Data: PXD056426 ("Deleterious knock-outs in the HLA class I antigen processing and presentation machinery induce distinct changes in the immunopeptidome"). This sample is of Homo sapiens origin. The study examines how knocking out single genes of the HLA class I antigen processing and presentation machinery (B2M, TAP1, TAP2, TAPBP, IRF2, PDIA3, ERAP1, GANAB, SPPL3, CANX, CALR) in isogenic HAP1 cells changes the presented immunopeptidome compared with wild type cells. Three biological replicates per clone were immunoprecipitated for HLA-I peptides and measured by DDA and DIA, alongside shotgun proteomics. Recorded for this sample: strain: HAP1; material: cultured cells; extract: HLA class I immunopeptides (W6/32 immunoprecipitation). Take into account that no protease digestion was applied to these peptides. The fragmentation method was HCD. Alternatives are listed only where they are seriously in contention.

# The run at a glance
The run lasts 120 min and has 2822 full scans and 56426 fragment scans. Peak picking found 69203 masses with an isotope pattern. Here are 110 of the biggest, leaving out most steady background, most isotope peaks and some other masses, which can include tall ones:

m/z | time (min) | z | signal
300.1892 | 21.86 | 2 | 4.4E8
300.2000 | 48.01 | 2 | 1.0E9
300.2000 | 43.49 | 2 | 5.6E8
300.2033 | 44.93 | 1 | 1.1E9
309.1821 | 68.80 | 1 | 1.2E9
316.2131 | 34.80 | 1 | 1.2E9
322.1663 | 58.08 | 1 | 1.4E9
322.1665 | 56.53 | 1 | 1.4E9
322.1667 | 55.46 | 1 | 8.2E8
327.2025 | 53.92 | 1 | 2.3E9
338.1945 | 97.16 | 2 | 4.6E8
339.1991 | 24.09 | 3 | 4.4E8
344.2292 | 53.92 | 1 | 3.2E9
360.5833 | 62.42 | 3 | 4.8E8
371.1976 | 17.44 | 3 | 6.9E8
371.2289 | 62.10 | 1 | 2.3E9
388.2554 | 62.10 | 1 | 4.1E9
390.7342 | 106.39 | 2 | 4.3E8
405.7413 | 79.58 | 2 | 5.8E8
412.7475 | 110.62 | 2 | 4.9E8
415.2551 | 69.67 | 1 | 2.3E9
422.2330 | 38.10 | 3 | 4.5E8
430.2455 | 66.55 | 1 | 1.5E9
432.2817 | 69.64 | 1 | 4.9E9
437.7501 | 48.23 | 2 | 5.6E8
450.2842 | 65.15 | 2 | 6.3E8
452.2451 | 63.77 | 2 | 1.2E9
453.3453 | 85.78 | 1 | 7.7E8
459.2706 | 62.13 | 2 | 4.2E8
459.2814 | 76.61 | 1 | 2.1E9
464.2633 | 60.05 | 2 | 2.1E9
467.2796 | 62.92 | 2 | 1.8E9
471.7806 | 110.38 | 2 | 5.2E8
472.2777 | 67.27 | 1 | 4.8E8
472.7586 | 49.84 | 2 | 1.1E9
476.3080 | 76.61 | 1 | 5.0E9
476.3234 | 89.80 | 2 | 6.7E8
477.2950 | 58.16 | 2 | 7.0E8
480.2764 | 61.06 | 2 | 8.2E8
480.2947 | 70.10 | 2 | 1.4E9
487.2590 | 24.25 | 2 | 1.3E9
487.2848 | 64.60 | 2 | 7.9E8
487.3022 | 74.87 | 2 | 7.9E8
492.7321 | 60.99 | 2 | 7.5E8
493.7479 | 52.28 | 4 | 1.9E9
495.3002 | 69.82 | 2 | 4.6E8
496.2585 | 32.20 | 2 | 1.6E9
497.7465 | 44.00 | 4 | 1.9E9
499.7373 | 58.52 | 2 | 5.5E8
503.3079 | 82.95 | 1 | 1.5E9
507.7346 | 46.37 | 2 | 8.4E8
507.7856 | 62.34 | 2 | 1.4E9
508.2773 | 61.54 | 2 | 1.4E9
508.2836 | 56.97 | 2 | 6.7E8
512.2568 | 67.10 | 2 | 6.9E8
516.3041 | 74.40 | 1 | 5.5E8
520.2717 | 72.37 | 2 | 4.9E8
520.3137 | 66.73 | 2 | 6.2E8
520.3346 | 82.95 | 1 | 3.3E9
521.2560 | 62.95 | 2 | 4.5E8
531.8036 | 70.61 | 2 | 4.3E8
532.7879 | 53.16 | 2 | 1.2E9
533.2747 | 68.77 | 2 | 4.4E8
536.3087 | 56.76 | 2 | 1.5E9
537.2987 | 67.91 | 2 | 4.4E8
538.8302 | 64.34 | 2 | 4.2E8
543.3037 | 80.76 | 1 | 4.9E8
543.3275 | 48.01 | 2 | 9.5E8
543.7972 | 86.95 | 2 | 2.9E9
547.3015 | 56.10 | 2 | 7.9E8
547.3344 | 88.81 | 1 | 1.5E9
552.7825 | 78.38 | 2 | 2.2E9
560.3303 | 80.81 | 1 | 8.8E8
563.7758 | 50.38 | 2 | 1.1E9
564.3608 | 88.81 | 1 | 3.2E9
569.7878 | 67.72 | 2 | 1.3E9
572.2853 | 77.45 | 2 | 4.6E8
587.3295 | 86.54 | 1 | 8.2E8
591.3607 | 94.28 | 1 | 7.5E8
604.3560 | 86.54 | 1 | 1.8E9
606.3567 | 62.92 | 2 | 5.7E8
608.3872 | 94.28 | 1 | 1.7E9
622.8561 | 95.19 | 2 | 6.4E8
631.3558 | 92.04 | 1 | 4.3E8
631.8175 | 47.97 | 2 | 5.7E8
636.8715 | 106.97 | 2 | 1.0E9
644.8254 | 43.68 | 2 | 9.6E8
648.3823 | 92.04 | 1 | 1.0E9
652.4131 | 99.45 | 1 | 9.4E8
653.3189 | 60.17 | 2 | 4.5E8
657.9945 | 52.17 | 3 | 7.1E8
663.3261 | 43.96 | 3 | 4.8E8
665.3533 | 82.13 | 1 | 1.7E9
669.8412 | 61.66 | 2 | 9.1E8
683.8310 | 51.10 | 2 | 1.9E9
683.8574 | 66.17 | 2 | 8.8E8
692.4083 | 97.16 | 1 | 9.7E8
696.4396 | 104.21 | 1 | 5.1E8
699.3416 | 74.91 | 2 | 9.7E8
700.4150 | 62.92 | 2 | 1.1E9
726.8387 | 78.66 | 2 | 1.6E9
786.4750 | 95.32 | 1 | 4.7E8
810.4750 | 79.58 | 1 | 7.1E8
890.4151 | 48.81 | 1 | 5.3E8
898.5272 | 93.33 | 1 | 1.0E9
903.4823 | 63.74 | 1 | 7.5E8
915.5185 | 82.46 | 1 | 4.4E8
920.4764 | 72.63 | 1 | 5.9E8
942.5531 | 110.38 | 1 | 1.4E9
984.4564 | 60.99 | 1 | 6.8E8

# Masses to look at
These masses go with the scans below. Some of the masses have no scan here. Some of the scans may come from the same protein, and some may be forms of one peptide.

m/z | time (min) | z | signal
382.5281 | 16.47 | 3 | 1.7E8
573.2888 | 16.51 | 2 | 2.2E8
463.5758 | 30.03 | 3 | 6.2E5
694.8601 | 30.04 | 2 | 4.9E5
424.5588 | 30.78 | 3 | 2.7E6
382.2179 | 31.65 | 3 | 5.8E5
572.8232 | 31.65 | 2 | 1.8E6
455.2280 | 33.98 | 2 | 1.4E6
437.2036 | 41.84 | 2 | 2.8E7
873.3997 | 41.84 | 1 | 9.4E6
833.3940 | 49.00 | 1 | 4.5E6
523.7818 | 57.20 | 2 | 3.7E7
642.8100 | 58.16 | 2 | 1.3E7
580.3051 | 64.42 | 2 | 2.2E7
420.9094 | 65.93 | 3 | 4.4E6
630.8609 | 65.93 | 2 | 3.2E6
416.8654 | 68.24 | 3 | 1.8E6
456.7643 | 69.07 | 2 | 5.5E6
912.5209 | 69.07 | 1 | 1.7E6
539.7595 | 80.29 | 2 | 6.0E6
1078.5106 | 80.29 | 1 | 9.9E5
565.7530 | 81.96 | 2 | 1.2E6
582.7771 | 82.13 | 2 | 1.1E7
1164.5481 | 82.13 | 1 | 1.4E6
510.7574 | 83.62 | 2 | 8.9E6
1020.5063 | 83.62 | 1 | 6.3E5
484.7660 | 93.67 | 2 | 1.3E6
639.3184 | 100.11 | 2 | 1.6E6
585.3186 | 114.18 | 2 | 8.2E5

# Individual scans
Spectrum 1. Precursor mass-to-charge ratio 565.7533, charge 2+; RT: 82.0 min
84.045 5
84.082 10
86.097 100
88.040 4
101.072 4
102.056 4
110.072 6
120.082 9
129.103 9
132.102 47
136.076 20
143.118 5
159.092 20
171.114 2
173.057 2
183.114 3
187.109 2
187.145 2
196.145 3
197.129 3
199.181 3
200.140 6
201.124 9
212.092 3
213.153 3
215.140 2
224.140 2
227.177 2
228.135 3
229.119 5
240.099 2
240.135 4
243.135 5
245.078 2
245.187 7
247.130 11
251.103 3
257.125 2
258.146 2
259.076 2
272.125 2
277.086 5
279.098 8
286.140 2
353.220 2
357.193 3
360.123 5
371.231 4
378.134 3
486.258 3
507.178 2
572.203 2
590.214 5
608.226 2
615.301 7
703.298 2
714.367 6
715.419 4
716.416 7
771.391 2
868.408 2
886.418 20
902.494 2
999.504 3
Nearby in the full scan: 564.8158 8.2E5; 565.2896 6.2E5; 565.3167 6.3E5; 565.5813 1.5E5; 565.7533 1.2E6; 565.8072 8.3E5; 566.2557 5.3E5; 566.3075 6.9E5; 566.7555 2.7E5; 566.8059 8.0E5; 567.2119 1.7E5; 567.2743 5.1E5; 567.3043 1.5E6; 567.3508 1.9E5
Likeliest peptide: TEM(+15.99)ETIYDL
Posterior probability: 0.99
Peaks accounted for: immonium L/I 86.097, y1+ 132.102, immonium Y 136.076, y2+ 247.130, internal-YD 279.098, y2-H2O+ 229.119, immonium E-H2O 84.045, b5-H2O+ 590.214, internal-EM(+15.99) 277.086, b3-H2O+ 360.123, immonium D 88.040, immonium E 102.056, b3+ 378.134, internal-YD-CO 251.103, internal-TI-H2O 197.129, b5+ 608.226, internal-EM(+15.99)-H2O 259.076, internal-TI 215.140, b6-H2O+ 703.298, internal-TI-CO 187.145, b4+ 507.178
Probable second peptide in the scan: KEIDEVGDLL, 2+, precursor 565.80. Ions: y2+ 245.187, b2+ 258.146, b3+ 371.231, b4+ 486.258, b5+ 615.301, b6+ 714.367, b7+ 771.391, b8+ 886.418, b9+ 999.504

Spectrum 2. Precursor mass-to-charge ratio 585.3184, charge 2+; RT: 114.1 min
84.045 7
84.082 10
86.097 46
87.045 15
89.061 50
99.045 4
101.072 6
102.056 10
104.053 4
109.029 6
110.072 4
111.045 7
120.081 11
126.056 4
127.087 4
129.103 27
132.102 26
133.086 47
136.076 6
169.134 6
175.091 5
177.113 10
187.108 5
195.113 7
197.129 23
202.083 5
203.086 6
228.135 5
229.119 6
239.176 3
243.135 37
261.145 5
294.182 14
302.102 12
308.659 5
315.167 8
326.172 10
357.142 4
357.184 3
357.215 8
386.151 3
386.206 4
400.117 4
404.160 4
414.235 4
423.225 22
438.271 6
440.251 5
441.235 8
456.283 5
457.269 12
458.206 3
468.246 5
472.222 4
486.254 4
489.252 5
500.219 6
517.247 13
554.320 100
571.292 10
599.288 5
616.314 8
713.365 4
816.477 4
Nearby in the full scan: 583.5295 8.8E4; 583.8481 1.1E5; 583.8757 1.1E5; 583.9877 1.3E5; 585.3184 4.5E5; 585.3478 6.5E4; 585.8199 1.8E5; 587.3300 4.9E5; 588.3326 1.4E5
Likeliest peptide: AMSNLVPPVEL
Posterior probability: 0.99
Peaks accounted for: y5+ 554.320, immonium L/I 86.097, y2-H2O+ 243.135, y1+ 132.102, internal-PPVE 423.225, internal-VPP 294.182, b5+ 517.247, y4+ 457.269, immonium E 102.056, internal-PVE 326.172, internal-SNL 315.167, b6+ 616.314, immonium E-H2O 84.045, b5-NH3+ 500.219, b2+ 203.086, b6-NH3+ 599.288, a5+ 489.252, a2+ 175.091, y2+ 261.145, internal-SNLV 414.235, b4+ 404.160, b7+ 713.365, immonium M 104.053, b4-H2O+ 386.151

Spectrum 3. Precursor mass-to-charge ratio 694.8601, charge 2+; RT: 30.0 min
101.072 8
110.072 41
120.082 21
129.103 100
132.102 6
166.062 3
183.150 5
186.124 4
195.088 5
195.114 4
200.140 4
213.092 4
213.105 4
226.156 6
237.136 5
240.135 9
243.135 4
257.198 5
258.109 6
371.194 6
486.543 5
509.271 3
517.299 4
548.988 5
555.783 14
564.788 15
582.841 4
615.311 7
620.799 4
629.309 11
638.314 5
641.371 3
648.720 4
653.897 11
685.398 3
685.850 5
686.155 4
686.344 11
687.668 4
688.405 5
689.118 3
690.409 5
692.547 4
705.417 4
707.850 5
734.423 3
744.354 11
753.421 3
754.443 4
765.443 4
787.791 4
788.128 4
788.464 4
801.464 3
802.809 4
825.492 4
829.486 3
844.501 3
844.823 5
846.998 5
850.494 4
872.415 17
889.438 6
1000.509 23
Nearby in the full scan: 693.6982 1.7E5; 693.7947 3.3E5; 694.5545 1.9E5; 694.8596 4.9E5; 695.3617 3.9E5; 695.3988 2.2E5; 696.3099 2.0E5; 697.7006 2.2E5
Likeliest peptide: RELSEEQKQEI
Posterior probability: 0.99
Peaks accounted for: b8+ 1000.509, b7+ 872.415, b9++ 564.788, b9-H2O++ 555.783, b6+ 744.354, b10++ 629.309, precursor-NH3++ 686.344, immonium Q 101.072, b5+ 615.311, y3-H2O+ 371.194, y1+ 132.102, precursor-H2O++ 685.850, y2-H2O+ 243.135, y4+ 517.299, b10-NH3++ 620.799

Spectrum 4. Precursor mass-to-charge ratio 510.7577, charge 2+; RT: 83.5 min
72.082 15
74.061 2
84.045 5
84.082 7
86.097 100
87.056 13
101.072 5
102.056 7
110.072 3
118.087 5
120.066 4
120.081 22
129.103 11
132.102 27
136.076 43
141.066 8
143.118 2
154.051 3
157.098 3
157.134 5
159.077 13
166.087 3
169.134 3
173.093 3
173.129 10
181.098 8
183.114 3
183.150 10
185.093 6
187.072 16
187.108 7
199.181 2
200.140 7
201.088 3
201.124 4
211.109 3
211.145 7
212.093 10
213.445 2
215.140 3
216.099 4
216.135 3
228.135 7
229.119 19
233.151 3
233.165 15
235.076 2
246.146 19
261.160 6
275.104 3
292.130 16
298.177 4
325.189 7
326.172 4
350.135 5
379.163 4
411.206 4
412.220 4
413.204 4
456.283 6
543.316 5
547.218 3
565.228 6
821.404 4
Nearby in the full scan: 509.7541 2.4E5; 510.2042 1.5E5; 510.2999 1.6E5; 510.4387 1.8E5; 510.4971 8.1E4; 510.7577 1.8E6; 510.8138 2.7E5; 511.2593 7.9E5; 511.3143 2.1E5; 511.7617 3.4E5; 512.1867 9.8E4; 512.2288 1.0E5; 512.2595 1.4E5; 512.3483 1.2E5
Likeliest peptide: GEYQSPINL
Posterior probability: 0.99
Peaks accounted for: immonium L/I 86.097, immonium Y 136.076, y1+ 132.102, y2-NH3+ 229.119, y2+ 246.146, internal-YQ 292.130, b2+ 187.072, immonium N 87.056, a2+ 159.077, internal-PI-CO 183.150, y2-H2O+ 228.135, internal-PIN 325.189, immonium E 102.056, internal-PI 211.145, b5+ 565.228, y4+ 456.283, internal-SP 185.093, immonium Q 101.072, immonium E-H2O 84.045, y5+ 543.316, b3+ 350.135, internal-SPI 298.177, internal-SPIN 412.220, internal-YQS 379.163, internal-QS 216.099, internal-SP-CO 157.098, b5-H2O+ 547.218

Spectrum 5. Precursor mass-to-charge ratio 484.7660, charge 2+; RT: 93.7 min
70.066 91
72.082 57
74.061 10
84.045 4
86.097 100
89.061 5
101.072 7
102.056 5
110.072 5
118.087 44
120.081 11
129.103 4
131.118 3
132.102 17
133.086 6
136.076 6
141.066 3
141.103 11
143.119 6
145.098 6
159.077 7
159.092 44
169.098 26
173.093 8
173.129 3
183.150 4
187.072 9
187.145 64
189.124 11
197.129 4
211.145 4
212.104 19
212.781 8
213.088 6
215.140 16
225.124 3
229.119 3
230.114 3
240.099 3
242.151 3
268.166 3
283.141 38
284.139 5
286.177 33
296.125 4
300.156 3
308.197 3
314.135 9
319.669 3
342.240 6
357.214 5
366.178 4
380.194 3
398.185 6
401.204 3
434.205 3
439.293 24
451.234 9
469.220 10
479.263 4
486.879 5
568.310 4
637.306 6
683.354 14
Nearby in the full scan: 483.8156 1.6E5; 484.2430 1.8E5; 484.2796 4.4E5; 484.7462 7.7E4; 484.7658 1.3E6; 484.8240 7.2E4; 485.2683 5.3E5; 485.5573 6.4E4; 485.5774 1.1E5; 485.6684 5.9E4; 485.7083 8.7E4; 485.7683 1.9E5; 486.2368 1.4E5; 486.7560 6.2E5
Likeliest peptide: TIWPNAPAV
Posterior probability: 0.99
Peaks accounted for: immonium L/I 86.097, immonium P 70.066, a2+ 187.145, immonium V 72.082, immonium W 159.092, y1+ 118.087, internal-PNA 283.141, y3+ 286.177, internal-AP 169.098, internal-PN 212.104, b2+ 215.140, b6+ 683.354, internal-AP-CO 141.103, y2+ 189.124, internal-WPNA 469.220, a1+ 74.061, internal-PNAPA 451.234, internal-WPN 398.185, internal-WP 284.139, y4+ 357.214, b2-H2O+ 197.129, y6+ 568.310, y3-H2O+ 268.166, internal-PNAP 380.194

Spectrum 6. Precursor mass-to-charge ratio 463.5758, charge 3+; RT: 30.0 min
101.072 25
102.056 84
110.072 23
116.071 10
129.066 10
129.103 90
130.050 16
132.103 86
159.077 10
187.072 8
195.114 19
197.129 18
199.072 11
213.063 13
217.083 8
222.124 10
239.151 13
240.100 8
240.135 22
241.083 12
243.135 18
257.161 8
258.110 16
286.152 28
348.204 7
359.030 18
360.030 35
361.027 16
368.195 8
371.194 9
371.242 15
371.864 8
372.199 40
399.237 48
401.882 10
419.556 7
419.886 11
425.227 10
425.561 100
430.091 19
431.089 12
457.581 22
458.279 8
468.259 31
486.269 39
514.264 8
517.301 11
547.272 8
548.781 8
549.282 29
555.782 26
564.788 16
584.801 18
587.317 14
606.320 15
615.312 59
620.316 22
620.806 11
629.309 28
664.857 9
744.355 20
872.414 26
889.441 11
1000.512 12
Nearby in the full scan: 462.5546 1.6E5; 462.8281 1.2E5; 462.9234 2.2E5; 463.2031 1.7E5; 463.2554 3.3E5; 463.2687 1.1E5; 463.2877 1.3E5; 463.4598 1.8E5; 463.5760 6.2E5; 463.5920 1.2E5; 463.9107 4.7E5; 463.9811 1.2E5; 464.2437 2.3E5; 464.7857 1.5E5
The same neutral mass as scan 3, in a different charge state and at about the same time. Recurring here: scan 3's b5+, b6+, b7+, b8+, b9++, b10++, y1+ and y4+.
Likeliest peptide: RELSEEQKQEI
Posterior probability: 0.99
Peaks accounted for: y1+ 132.103, immonium E 102.056, b5+ 615.312, b3+ 399.237, b4+ 486.269, b4-H2O+ 468.259, b10++ 629.309, b2+ 286.152, b7+ 872.414, b9-H2O++ 555.782, immonium Q 101.072, b6+ 744.355, y2-H2O+ 243.135, b9++ 564.788, a3+ 371.242, a5+ 587.317, b8+ 1000.512, y4+ 517.301, y3-H2O+ 371.194, internal-EQKQ 514.264

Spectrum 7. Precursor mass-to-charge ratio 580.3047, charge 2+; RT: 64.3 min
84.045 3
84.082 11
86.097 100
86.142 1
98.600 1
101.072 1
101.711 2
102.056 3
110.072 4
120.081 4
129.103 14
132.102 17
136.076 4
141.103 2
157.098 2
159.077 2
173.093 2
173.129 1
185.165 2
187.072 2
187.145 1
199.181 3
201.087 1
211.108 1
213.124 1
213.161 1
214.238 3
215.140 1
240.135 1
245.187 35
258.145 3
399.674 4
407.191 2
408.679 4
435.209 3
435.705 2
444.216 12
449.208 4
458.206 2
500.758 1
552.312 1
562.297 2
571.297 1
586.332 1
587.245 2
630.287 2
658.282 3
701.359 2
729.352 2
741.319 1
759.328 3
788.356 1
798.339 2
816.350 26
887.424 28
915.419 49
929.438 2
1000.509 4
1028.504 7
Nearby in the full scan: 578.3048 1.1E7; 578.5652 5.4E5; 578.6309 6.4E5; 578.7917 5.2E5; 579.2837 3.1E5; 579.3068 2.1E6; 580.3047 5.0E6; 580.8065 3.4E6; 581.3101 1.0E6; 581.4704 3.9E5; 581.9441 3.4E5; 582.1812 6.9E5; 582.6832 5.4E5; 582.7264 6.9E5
Likeliest peptide: GEDREATGVLL
Posterior probability: 0.99
Peaks accounted for: immonium L/I 86.097, b9+ 915.419, y2+ 245.187, a9+ 887.424, b8+ 816.350, y1+ 132.102, internal-GV-CO 129.103, b10+ 1028.504, a10+ 1000.509, b9-H2O++ 449.208, b8-H2O++ 399.674, b8++ 408.679, b6+ 658.282, b7+ 759.328, immonium E-H2O 84.045, internal-TGV 258.145, immonium E 102.056, a2+ 159.077, a6+ 630.287, b2+ 187.072, internal-VL-CO 185.165, internal-AT 173.093, internal-GV 157.098, b4+ 458.206, b5+ 587.245, b8-H2O+ 798.339, b7-H2O+ 741.319, internal-TGV-H2O 240.135, internal-EA 201.087, internal-VL 213.161, precursor-H2O++ 571.297, a8+ 788.356

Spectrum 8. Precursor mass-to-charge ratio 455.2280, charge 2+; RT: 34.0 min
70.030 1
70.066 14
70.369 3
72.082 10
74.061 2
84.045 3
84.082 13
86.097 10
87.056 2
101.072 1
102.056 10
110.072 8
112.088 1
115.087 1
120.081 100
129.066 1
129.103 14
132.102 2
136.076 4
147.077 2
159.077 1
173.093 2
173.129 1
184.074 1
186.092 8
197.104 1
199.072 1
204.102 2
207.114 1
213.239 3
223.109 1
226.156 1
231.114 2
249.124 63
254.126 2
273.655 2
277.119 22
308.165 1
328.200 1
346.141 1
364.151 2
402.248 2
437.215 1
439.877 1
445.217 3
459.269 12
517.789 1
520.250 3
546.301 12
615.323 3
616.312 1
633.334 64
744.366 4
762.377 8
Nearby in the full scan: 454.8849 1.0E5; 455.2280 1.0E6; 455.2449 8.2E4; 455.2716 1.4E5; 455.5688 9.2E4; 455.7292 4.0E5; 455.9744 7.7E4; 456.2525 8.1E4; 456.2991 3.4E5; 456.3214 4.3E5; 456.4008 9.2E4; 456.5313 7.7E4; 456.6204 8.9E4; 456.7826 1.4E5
Likeliest peptide: FESSGGRGL
Posterior probability: 0.99
Peaks accounted for: immonium F 120.081, y7+ 633.334, a2+ 249.124, b2+ 277.119, y5+ 459.269, y6+ 546.301, immonium E 102.056, immonium L/I 86.097, y8+ 762.377, y8-H2O+ 744.366, immonium E-H2O 84.045, y7-H2O+ 615.323, y4+ 402.248, y6++ 273.655, y1+ 132.102, b3+ 364.151, y7-NH3+ 616.312, b3-H2O+ 346.141, y3-NH3+ 328.200, immonium R-NH3 112.088, y7-H2O++ 308.165

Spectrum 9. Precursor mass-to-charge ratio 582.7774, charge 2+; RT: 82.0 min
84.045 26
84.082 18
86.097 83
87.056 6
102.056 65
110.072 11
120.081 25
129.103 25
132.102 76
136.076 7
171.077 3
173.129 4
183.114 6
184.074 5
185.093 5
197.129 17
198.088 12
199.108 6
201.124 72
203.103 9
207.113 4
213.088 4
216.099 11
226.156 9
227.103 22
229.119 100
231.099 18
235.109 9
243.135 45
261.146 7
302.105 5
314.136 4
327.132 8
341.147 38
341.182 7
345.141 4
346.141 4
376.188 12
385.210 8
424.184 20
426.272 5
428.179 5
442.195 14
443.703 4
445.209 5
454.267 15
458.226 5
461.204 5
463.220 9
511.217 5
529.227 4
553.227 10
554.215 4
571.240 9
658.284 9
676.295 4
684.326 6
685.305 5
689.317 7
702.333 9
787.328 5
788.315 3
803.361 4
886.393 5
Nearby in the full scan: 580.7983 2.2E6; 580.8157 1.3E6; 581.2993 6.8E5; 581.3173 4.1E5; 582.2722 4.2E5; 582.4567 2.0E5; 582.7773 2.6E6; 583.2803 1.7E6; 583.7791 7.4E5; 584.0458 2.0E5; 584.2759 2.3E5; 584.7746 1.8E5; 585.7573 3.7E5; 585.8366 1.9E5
Likeliest peptide: VEFSPENTEL
Posterior probability: 0.99
Peaks accounted for: b2+ 229.119, immonium L/I 86.097, y1+ 132.102, a2+ 201.124, immonium E 102.056, y2-H2O+ 243.135, internal-PEN 341.147, immonium E-H2O 84.045, immonium F 120.081, internal-PE 227.103, internal-TE 231.099, internal-PENT 442.195, internal-NT-H2O 198.088, b3+ 376.188, internal-NT 216.099, internal-TE-CO 203.103, internal-FS 235.109, b4+ 463.220, y6+ 702.333, internal-PENTE 571.240, internal-ENT-H2O 327.132, b6+ 689.317, y2+ 261.146, immonium N 87.056, y6-H2O+ 684.326, internal-PE-CO 199.108, internal-SPEN 428.179, internal-EFSP 461.204, y6-NH3+ 685.305, y4-H2O+ 458.226, b8-H2O+ 886.393, internal-SP 185.093, b4-H2O+ 445.209, internal-TE-H2O 213.088, internal-SPE 314.136, internal-FS-CO 207.113, internal-ENT 345.141, b7+ 803.361

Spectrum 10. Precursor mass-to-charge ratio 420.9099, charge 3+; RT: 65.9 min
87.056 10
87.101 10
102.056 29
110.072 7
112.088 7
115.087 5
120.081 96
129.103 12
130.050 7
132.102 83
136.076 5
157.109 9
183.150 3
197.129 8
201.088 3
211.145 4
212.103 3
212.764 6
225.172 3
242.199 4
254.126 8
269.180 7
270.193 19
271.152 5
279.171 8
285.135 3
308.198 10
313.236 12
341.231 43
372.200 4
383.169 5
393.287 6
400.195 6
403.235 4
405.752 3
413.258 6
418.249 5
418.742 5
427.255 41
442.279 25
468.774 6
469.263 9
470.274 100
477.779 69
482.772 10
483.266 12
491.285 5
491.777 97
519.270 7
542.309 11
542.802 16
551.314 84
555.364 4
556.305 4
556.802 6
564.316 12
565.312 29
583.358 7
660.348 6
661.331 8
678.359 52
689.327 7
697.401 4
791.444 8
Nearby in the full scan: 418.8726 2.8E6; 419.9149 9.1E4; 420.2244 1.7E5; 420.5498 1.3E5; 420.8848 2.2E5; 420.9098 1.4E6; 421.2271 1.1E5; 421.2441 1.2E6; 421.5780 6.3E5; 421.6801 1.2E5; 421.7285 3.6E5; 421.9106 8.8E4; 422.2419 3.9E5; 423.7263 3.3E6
Likeliest peptide: RLAEINREFL
Posterior probability: 0.99
Peaks accounted for: b4+ 470.274, b8++ 491.777, immonium F 120.081, y1+ 132.102, y5+ 678.359, b3+ 341.231, b7++ 427.255, immonium E 102.056, b9++ 565.312, a4+ 442.279, b2+ 270.193, b8-NH3++ 483.266, a3+ 313.236, y4+ 564.316, b8-H2O++ 482.772, immonium N 87.056, y2+ 279.171, y5-NH3+ 661.331, y6+ 791.444, b5+ 583.358, immonium R-NH3 112.088, internal-NRE 400.195, b9-NH3++ 556.802, y5-H2O+ 660.348, b7-NH3++ 418.742, internal-NR 271.152, b7-H2O++ 418.249, b9-H2O++ 556.305, a5+ 555.364, b6+ 697.401, a2+ 242.199, internal-AE 201.088

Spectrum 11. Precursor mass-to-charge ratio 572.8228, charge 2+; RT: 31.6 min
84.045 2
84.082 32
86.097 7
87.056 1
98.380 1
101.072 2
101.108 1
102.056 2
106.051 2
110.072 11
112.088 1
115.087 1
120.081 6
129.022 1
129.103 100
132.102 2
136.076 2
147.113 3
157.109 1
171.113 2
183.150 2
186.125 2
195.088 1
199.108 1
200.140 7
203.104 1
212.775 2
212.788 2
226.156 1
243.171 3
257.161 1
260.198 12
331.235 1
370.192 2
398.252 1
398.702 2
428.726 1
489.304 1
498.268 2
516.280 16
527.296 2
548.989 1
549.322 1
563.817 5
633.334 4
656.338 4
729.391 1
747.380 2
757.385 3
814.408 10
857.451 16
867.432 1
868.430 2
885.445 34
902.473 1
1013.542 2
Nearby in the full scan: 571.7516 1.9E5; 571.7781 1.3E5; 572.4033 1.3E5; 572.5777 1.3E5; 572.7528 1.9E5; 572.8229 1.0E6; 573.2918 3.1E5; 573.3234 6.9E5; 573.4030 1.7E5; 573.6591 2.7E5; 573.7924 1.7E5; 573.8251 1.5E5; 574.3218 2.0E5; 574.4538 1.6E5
Likeliest peptide: RLQEETGAKI
Posterior probability: 0.99
Peaks accounted for: b8+ 885.445, immonium K-NH3 84.082, a8+ 857.451, y2+ 260.198, b7+ 814.408, immonium L/I 86.097, precursor-H2O++ 563.817, b5+ 656.338, b6+ 757.385, y2-NH3+ 243.171, b4+ 527.296, b9+ 1013.542, y1+ 132.102, b9-H2O++ 498.268, immonium E 102.056, b6-H2O++ 370.192, b7-H2O++ 398.702, immonium E-H2O 84.045, immonium Q 101.072, a6+ 729.391, b3+ 398.252, immonium K 101.108, y5+ 489.304, immonium R-NH3 112.088, internal-GAK 257.161, y3+ 331.235, b8-H2O+ 867.432

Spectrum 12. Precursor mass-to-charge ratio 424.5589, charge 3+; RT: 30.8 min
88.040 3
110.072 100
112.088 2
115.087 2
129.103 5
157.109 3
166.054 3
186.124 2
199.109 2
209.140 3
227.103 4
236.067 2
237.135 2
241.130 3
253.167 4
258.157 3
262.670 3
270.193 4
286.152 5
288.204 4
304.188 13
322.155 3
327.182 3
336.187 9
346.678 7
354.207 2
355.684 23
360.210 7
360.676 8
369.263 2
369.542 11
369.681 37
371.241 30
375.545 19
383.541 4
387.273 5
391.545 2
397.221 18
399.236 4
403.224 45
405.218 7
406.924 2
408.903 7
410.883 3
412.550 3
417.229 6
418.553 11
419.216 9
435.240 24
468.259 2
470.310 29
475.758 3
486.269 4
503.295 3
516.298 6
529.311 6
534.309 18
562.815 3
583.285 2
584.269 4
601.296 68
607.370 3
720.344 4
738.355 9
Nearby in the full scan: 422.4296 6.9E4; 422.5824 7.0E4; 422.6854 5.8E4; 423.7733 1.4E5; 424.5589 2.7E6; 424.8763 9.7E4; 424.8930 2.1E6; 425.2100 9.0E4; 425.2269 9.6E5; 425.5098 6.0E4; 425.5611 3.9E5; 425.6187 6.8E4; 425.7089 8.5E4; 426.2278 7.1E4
Likeliest peptide: REISDHVLRM(+15.99)
Posterior probability: 0.99
Peaks accounted for: immonium H 110.072, b5+ 601.296, precursor-CH4SO+++ 403.224, b6++ 369.681, a3+ 371.241, y4-CH4SO+ 470.310, y3+ 435.240, y4+ 534.309, y5-CH4SO++ 304.188, precursor-H2O+++ 418.553, b7++ 419.216, b6+ 738.355, y5++ 336.187, b6-H2O++ 360.676, y4-H2O+ 516.298, y3-H2O+ 417.229, b2+ 286.152, b5-NH3+ 584.269, b4+ 486.269, b3+ 399.236, b6-H2O+ 720.344, internal-LR 270.193, a2+ 258.157, immonium D 88.040, internal-HV-CO 209.140, y1+ 166.054, y2+ 322.155, b8++ 475.758, y5-CH4SO+ 607.370, immonium R-NH3 112.088, internal-HV 237.135, b4-H2O+ 468.259, internal-VLR 369.263, b5-H2O+ 583.285

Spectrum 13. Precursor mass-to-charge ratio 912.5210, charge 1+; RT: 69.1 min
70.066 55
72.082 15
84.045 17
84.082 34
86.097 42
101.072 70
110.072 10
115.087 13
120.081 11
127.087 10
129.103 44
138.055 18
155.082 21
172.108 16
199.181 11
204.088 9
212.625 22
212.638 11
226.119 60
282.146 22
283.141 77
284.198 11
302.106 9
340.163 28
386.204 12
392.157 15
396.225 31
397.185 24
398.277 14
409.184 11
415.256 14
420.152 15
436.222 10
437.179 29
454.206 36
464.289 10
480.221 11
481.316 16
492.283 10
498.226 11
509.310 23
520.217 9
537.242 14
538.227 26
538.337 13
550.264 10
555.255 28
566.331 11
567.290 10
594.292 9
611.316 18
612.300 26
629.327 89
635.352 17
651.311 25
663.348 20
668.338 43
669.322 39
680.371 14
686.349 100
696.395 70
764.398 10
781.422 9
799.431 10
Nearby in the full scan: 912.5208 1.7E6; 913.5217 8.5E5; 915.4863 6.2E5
Likeliest peptide: ILGPQGNTI
Posterior probability: 0.99
Peaks accounted for: y7+ 686.349, y6+ 629.327, internal-GPQ 283.141, immonium Q 101.072, immonium P 70.066, y7-H2O+ 668.338, immonium L/I 86.097, y7-NH3+ 669.322, internal-LGPQ 396.225, internal-GPQG 340.163, y6-NH3+ 612.300, internal-PQGN 397.185, b5+ 509.310, b7-NH3+ 663.348, y6-H2O+ 611.316, immonium Q-NH3 84.045, a5+ 481.316, b7+ 680.371, a6+ 538.337, y4-H2O+ 386.204, b3+ 284.198, a2+ 199.181, b6+ 566.331, b5-NH3+ 492.283, b8-NH3+ 764.398, y8+ 799.431, b8+ 781.422

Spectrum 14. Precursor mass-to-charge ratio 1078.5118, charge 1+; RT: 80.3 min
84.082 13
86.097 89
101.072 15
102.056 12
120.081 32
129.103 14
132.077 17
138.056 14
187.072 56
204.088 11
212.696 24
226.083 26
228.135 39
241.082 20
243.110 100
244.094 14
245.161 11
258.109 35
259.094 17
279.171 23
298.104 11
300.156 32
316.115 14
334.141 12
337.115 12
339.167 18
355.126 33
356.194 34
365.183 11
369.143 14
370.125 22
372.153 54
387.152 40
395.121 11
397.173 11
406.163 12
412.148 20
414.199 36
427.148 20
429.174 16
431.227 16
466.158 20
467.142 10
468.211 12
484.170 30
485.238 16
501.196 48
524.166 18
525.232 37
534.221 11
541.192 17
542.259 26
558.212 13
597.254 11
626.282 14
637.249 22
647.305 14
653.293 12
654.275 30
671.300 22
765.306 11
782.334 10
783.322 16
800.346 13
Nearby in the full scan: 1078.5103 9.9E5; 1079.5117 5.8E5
Likeliest peptide: GEINQEEFI
Posterior probability: 0.99
Peaks accounted for: immonium L/I 86.097, b2+ 187.072, internal-NQE 372.153, internal-NQEE 501.196, internal-QEE 387.152, b5-NH3+ 525.232, b4+ 414.199, internal-INQ 356.194, immonium F 120.081, b3+ 300.156, b6-NH3+ 654.275, b5+ 542.259, y2+ 279.171, b6+ 671.300, b7-NH3+ 783.322, internal-EINQ 485.238, immonium Q 101.072, y5-H2O+ 647.305, internal-QEE-H2O 369.143, b7+ 800.346, internal-EEF 406.163, b6-H2O+ 653.293, immonium E 102.056, b4-NH3+ 397.173, internal-QEEF 534.221, b7-H2O+ 782.334

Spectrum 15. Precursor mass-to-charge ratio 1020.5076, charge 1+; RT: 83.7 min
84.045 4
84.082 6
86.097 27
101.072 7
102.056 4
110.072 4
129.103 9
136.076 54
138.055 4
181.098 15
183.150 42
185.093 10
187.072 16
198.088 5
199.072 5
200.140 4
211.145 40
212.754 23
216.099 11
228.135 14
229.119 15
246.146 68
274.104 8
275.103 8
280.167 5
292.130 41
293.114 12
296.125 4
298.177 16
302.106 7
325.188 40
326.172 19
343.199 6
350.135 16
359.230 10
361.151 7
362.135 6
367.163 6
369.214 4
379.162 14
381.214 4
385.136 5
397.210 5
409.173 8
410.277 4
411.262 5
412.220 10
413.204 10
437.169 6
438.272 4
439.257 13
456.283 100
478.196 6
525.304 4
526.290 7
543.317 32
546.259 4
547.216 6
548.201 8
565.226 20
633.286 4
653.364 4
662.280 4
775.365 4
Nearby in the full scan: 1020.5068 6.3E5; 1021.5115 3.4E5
The same neutral mass as scan 4, at another charge and at about the same time. Recurring here: scan 4's b2+, b3+, b5+, y2+, y4+ and y5+.
Likeliest peptide: GEYQSPINL
Posterior probability: 0.99
Peaks accounted for: y4+ 456.283, y2+ 246.146, immonium Y 136.076, internal-PI-CO 183.150, internal-YQ 292.130, internal-PIN 325.188, internal-PI 211.145, y5+ 543.317, immonium L/I 86.097, b5+ 565.226, internal-SPI 298.177, b2+ 187.072, b3+ 350.135, internal-YQS 379.162, y2-H2O+ 228.135, y4-NH3+ 439.257, internal-EY 293.114, internal-QS 216.099, internal-SPIN 412.220, y3+ 359.230, internal-SP 185.093, internal-EY-H2O 275.103, b5-NH3+ 548.201, immonium Q 101.072, internal-YQS-H2O 361.151, y5-NH3+ 526.290, b5-H2O+ 547.216, b4+ 478.196, internal-QS-H2O 198.088, internal-SPI-H2O 280.167, b7+ 775.365, b6+ 662.280, y5-H2O+ 525.304, immonium E-H2O 84.045, y4-H2O+ 438.272, y6-H2O+ 653.364, immonium E 102.056

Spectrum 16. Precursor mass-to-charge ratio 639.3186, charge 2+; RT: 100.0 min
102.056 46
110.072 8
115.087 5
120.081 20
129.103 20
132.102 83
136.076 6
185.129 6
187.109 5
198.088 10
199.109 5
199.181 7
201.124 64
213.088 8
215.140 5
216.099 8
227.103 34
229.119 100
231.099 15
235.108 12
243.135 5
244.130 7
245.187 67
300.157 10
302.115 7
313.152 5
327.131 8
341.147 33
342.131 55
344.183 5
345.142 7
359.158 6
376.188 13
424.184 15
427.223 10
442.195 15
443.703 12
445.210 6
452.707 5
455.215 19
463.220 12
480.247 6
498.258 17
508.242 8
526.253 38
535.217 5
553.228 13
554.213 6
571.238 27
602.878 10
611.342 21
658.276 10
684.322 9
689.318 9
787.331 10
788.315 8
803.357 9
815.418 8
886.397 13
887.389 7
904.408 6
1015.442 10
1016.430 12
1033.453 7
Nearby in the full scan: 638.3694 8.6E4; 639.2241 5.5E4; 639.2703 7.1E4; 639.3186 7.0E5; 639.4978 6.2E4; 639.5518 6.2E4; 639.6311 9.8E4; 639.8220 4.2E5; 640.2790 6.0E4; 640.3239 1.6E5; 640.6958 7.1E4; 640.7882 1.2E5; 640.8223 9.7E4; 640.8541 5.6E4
Compared with scan 9, the neutral mass is about 113.08 Da heavier. The peaks in common include that scan's b2+, b3+, b4+, b6+, b7+ and y1+. Shifted by that mass: that scan's y6+ to 815.418 (y7+ here).
Likeliest peptide: VEFSPENTELL
Posterior probability: 0.99
Peaks accounted for: b2+ 229.119, y1+ 132.102, y2+ 245.187, a2+ 201.124, immonium E 102.056, internal-PE 227.103, internal-PEN 341.147, internal-PENTE 571.238, immonium F 120.081, internal-TE 231.099, internal-PENT 442.195, b3+ 376.188, b8-H2O+ 886.397, b4+ 463.220, b9-NH3+ 1016.430, internal-FS 235.108, internal-NT-H2O 198.088, b9-H2O+ 1015.442, b7+ 803.357, b6+ 689.318, internal-PENTEL 684.322, y7+ 815.418, internal-NT 216.099, internal-ENT-H2O 327.131, internal-TE-H2O 213.088, internal-ENT 345.142, b9+ 1033.453, b8-NH3+ 887.389, b8+ 904.408, b4-H2O+ 445.210, internal-EL 243.135, internal-TEL 344.183, internal-PE-CO 199.109, internal-EL-CO 215.140

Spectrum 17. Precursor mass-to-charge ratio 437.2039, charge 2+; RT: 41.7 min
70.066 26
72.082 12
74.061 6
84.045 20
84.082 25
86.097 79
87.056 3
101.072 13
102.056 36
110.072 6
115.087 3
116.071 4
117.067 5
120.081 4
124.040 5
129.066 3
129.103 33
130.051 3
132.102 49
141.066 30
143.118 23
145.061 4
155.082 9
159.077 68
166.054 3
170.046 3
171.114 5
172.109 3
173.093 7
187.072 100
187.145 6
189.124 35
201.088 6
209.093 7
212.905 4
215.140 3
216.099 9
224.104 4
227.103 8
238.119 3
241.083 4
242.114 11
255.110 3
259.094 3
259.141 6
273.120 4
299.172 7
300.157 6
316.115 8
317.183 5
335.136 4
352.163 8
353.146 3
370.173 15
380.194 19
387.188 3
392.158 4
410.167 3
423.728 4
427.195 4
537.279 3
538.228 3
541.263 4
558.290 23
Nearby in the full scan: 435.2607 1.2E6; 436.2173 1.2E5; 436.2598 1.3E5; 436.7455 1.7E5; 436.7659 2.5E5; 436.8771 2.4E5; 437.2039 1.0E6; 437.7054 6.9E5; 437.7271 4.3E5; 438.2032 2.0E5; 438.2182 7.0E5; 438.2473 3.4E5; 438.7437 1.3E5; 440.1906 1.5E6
Likeliest peptide: GEEPGSQGL
Posterior probability: 0.99
Peaks accounted for: b2+ 187.072, immonium L/I 86.097, a2+ 159.077, y1+ 132.102, immonium E 102.056, y2+ 189.124, immonium P 70.066, y6+ 558.290, immonium E-H2O 84.045, internal-PGSQ 370.173, immonium Q 101.072, internal-PGS 242.114, internal-SQ 216.099, internal-PG 155.082, internal-EP 227.103, b3+ 316.115, internal-EP-H2O 209.093, y3-H2O+ 299.172, y3-NH3+ 300.157, internal-GS-CO 117.067, y3+ 317.183, y2-H2O+ 171.114, internal-PGS-H2O 224.104, internal-EE-H2O 241.083, internal-GS 145.061, internal-GSQ 273.120, y6-NH3+ 541.263, internal-PGSQG 427.195, y4-NH3+ 387.188, internal-GSQ-H2O 255.110, internal-EE 259.094

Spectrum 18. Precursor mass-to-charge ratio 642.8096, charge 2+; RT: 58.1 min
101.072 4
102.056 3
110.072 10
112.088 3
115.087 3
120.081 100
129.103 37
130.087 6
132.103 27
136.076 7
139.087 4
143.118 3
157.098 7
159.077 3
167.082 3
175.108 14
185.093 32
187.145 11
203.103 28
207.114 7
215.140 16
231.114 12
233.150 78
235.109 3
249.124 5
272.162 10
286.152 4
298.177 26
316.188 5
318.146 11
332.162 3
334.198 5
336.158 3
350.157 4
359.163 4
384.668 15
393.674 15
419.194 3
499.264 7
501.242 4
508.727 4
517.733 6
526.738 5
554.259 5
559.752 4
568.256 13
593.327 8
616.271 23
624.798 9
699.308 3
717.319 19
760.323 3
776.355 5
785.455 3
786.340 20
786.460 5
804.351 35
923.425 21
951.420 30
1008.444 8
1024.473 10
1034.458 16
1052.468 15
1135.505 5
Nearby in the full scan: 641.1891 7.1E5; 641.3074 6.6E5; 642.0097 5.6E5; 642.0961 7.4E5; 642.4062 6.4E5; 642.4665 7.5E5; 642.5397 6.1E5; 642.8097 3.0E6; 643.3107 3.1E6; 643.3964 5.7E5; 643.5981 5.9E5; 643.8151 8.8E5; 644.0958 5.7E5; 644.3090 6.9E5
Likeliest peptide: RESQDTSFTTL
Posterior probability: 0.99
Peaks accounted for: immonium F 120.081, y2+ 233.150, b7+ 804.351, internal-TT-H2O 185.093, b8+ 951.420, internal-TT 203.103, y1+ 132.103, b5+ 616.271, a8+ 923.425, b7-H2O+ 786.340, b6+ 717.319, y2-H2O+ 215.140, b9-H2O+ 1034.458, b7-H2O++ 393.674, b9+ 1052.468, internal-TT-CO 175.108, b10-H2O++ 568.256, internal-FT-H2O 231.114, internal-TSF-H2O 318.146, a9+ 1024.473, internal-SF-CO 207.114, b9-H2O++ 517.733, b9++ 526.738, y3+ 334.198, a7+ 776.355, y3-H2O+ 316.188, internal-FT 249.124, b10-H2O+ 1135.505, b4+ 501.242, immonium Q 101.072, b2+ 286.152, b6++ 359.163, b6-H2O++ 350.157, b6-H2O+ 699.308, internal-TSF 336.158, immonium E 102.056, immonium R-NH3 112.088, internal-SF 235.109

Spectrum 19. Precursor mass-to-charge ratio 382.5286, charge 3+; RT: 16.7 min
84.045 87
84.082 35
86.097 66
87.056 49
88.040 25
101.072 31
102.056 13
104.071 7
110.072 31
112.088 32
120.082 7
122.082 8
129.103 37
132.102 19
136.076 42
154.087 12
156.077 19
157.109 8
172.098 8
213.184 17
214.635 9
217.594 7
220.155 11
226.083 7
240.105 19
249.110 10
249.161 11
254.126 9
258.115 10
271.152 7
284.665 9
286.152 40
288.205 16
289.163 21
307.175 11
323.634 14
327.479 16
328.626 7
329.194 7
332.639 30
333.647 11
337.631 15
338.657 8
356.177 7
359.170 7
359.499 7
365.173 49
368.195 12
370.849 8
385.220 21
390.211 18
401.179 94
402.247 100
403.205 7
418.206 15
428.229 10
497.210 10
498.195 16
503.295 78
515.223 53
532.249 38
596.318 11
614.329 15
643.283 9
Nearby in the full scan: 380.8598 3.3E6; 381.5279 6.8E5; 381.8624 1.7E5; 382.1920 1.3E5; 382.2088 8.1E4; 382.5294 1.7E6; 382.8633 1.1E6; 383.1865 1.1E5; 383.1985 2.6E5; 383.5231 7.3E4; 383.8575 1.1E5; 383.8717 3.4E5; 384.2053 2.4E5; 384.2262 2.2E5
Likeliest peptide: REDNQTNRL
Posterior probability: 0.99
Peaks accounted for: y3+ 402.247, b3+ 401.179, immonium E-H2O 84.045, y4+ 503.295, immonium L/I 86.097, b4+ 515.223, immonium N 87.056, b2+ 286.152, immonium R-NH3 112.088, immonium Q 101.072, immonium D 88.040, y3-NH3+ 385.220, y1+ 132.102, y2+ 288.205, b4-NH3+ 498.195, y5-NH3+ 614.329, immonium E 102.056, y5-H2O++ 307.175, b4-H2O+ 497.210, b4-H2O++ 249.110, b4++ 258.115, b5+ 643.283

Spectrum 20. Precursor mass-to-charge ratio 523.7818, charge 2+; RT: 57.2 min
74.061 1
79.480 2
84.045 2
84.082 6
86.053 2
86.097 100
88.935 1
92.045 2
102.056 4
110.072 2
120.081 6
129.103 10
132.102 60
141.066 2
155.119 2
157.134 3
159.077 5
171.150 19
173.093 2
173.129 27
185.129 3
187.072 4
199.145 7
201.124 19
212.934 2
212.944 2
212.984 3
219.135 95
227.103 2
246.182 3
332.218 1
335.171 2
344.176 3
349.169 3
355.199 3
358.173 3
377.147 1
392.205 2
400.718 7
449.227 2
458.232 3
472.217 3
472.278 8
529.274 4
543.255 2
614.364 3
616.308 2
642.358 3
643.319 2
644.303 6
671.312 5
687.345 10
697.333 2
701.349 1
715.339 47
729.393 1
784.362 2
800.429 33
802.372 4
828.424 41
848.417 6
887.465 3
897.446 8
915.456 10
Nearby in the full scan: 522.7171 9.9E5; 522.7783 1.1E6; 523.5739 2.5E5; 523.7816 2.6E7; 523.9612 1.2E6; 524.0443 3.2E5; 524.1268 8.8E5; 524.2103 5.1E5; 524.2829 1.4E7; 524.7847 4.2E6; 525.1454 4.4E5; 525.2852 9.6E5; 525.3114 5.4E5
Likeliest peptide: GEERATAISL
Posterior probability: 0.99
Peaks accounted for: immonium L/I 86.097, y2+ 219.135, y1+ 132.102, b7+ 715.339, b8+ 828.424, a8+ 800.429, y2-H2O+ 201.124, b9+ 915.456, a7+ 687.345, b9-H2O+ 897.446, b6+ 644.303, a2+ 159.077, b2+ 187.072, immonium E 102.056, b9++ 458.232, internal-AI-CO 157.134, b4+ 472.217, b7-H2O++ 349.169, b7++ 358.173, a9+ 887.465, internal-AI 185.129, immonium E-H2O 84.045, b5+ 543.255, a6+ 616.308, internal-AT 173.093, b7-H2O+ 697.333, b9-H2O++ 449.227, immonium T 74.061, y3+ 332.218

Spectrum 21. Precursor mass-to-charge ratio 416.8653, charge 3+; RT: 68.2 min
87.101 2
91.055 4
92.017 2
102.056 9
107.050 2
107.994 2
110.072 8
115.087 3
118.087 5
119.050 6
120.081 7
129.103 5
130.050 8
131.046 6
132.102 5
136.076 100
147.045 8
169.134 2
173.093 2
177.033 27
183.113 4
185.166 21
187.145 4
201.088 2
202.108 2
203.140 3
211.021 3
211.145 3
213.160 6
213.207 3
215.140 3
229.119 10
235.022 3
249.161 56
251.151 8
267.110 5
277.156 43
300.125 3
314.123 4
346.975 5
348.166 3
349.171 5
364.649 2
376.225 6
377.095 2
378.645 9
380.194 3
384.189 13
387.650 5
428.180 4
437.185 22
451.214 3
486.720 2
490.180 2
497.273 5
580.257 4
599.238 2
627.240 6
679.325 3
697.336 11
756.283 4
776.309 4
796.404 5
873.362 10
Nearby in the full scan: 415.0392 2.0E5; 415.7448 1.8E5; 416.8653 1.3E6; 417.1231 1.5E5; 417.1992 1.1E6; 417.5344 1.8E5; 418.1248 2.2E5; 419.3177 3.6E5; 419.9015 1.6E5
Likeliest peptide: no reliable match

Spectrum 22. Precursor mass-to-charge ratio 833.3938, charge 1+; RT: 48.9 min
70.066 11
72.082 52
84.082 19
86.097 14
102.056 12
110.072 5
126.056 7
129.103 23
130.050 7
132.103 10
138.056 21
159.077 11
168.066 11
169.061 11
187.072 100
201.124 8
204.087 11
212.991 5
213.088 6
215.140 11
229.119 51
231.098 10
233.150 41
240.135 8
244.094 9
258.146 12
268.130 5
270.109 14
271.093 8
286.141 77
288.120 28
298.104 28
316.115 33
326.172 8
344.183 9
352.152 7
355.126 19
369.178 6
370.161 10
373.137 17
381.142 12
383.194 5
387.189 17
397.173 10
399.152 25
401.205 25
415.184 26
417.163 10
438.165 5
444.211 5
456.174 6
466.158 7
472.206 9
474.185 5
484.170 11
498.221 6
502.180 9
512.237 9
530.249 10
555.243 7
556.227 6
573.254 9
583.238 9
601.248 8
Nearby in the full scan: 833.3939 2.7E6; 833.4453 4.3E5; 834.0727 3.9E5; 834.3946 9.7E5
Likeliest peptide: GEVEGETL
Posterior probability: 0.98
Peaks accounted for: b2+ 187.072, b3+ 286.141, immonium V 72.082, internal-EV 229.119, y2+ 233.150, internal-EGE 316.115, internal-GET 288.120, internal-EGE-H2O 298.104, b4+ 415.184, y4-H2O+ 401.205, a4+ 387.189, immonium L/I 86.097, internal-GET-H2O 270.109, a3+ 258.146, immonium E 102.056, a2+ 159.077, y2-H2O+ 215.140, internal-EGET 417.163, internal-ET 231.098, b4-H2O+ 397.173, y1+ 132.103, y5-H2O+ 530.249, b5+ 472.206, y3-H2O+ 344.183, a6+ 573.254, b6-H2O+ 583.238, internal-EV-CO 201.124, b6+ 601.248, internal-ET-H2O 213.088, a5+ 444.211

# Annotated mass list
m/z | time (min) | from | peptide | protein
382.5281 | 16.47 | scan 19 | REDNQTNRL | GNAS
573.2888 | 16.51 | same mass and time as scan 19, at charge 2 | REDNQTNRL | GNAS
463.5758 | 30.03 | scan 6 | RELSEEQKQEI | CETN3
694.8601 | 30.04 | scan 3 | RELSEEQKQEI | CETN3
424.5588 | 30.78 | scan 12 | REISDHVLRM(+15.99) | MCM3
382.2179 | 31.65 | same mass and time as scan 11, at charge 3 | RLQEETGAKI | KHDRBS1
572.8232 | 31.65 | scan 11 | RLQEETGAKI | KHDRBS1
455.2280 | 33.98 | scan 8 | FESSGGRGL | ING5
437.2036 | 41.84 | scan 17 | GEEPGSQGL | PPM1G
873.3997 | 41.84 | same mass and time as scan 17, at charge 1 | GEEPGSQGL | PPM1G
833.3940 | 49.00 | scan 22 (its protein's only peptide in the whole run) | GEVEGETL | KAT14 (rests on one peptide)
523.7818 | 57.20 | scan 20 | GEERATAISL | SUPT5H
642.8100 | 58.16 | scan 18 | RESQDTSFTTL | GFPT1
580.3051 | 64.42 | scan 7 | GEDREATGVLL | SUPT5H
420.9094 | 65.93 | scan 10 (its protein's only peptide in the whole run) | RLAEINREFL | AIF1L (rests on one peptide)
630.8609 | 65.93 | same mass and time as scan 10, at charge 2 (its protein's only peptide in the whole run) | RLAEINREFL | AIF1L (rests on one peptide)
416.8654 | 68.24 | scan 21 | unknown | -
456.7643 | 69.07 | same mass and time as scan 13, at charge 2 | ILGPQGNTI | KHDRBS1
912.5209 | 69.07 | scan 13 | ILGPQGNTI | KHDRBS1
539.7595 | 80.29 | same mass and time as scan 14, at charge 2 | GEINQEEFI | CETN3
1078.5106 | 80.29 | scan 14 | GEINQEEFI | CETN3
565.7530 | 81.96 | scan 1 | TEM(+15.99)ETIYDL | RUVBL2
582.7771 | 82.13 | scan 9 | VEFSPENTEL | BBS4
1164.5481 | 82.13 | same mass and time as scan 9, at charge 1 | VEFSPENTEL | BBS4
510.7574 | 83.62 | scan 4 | GEYQSPINL | CA8
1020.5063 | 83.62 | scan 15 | GEYQSPINL | CA8
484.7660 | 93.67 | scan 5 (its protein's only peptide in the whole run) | TIWPNAPAV | GPRASP3 (rests on one peptide)
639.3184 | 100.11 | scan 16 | VEFSPENTELL | BBS4
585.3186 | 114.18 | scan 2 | AMSNLVPPVEL | GNAS

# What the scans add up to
- Scans 2 and 19: 2 peptides of Guanine nucleotide-binding protein G(s) subunit alpha isoforms short (GNAS, P63092). These scans cover residues 109-119 and 258-266 of its 394 residues.
- Scans 3, 6 and 14: 2 peptides of Centrin-3 (CETN3, O15182). These scans cover residues 20-30 and 152-160 of its 167 residues.
- Scans 7 and 20: 2 peptides of Transcription elongation factor SPT5 (SUPT5H, O00267). These scans cover residues 187-196 and 1046-1056 of its 1087 residues.
- Scans 9 and 16: 2 peptides of BBSome complex member BBS4 (BBS4, Q96RK4). These scans cover residues 195-205 of its 519 residues.
- Scans 11 and 13: 2 peptides of KH domain-containing, RNA-binding, signal transduction-associated protein 1 (KHDRBS1, Q07666). These scans cover residues 176-184 and 186-195 of its 443 residues.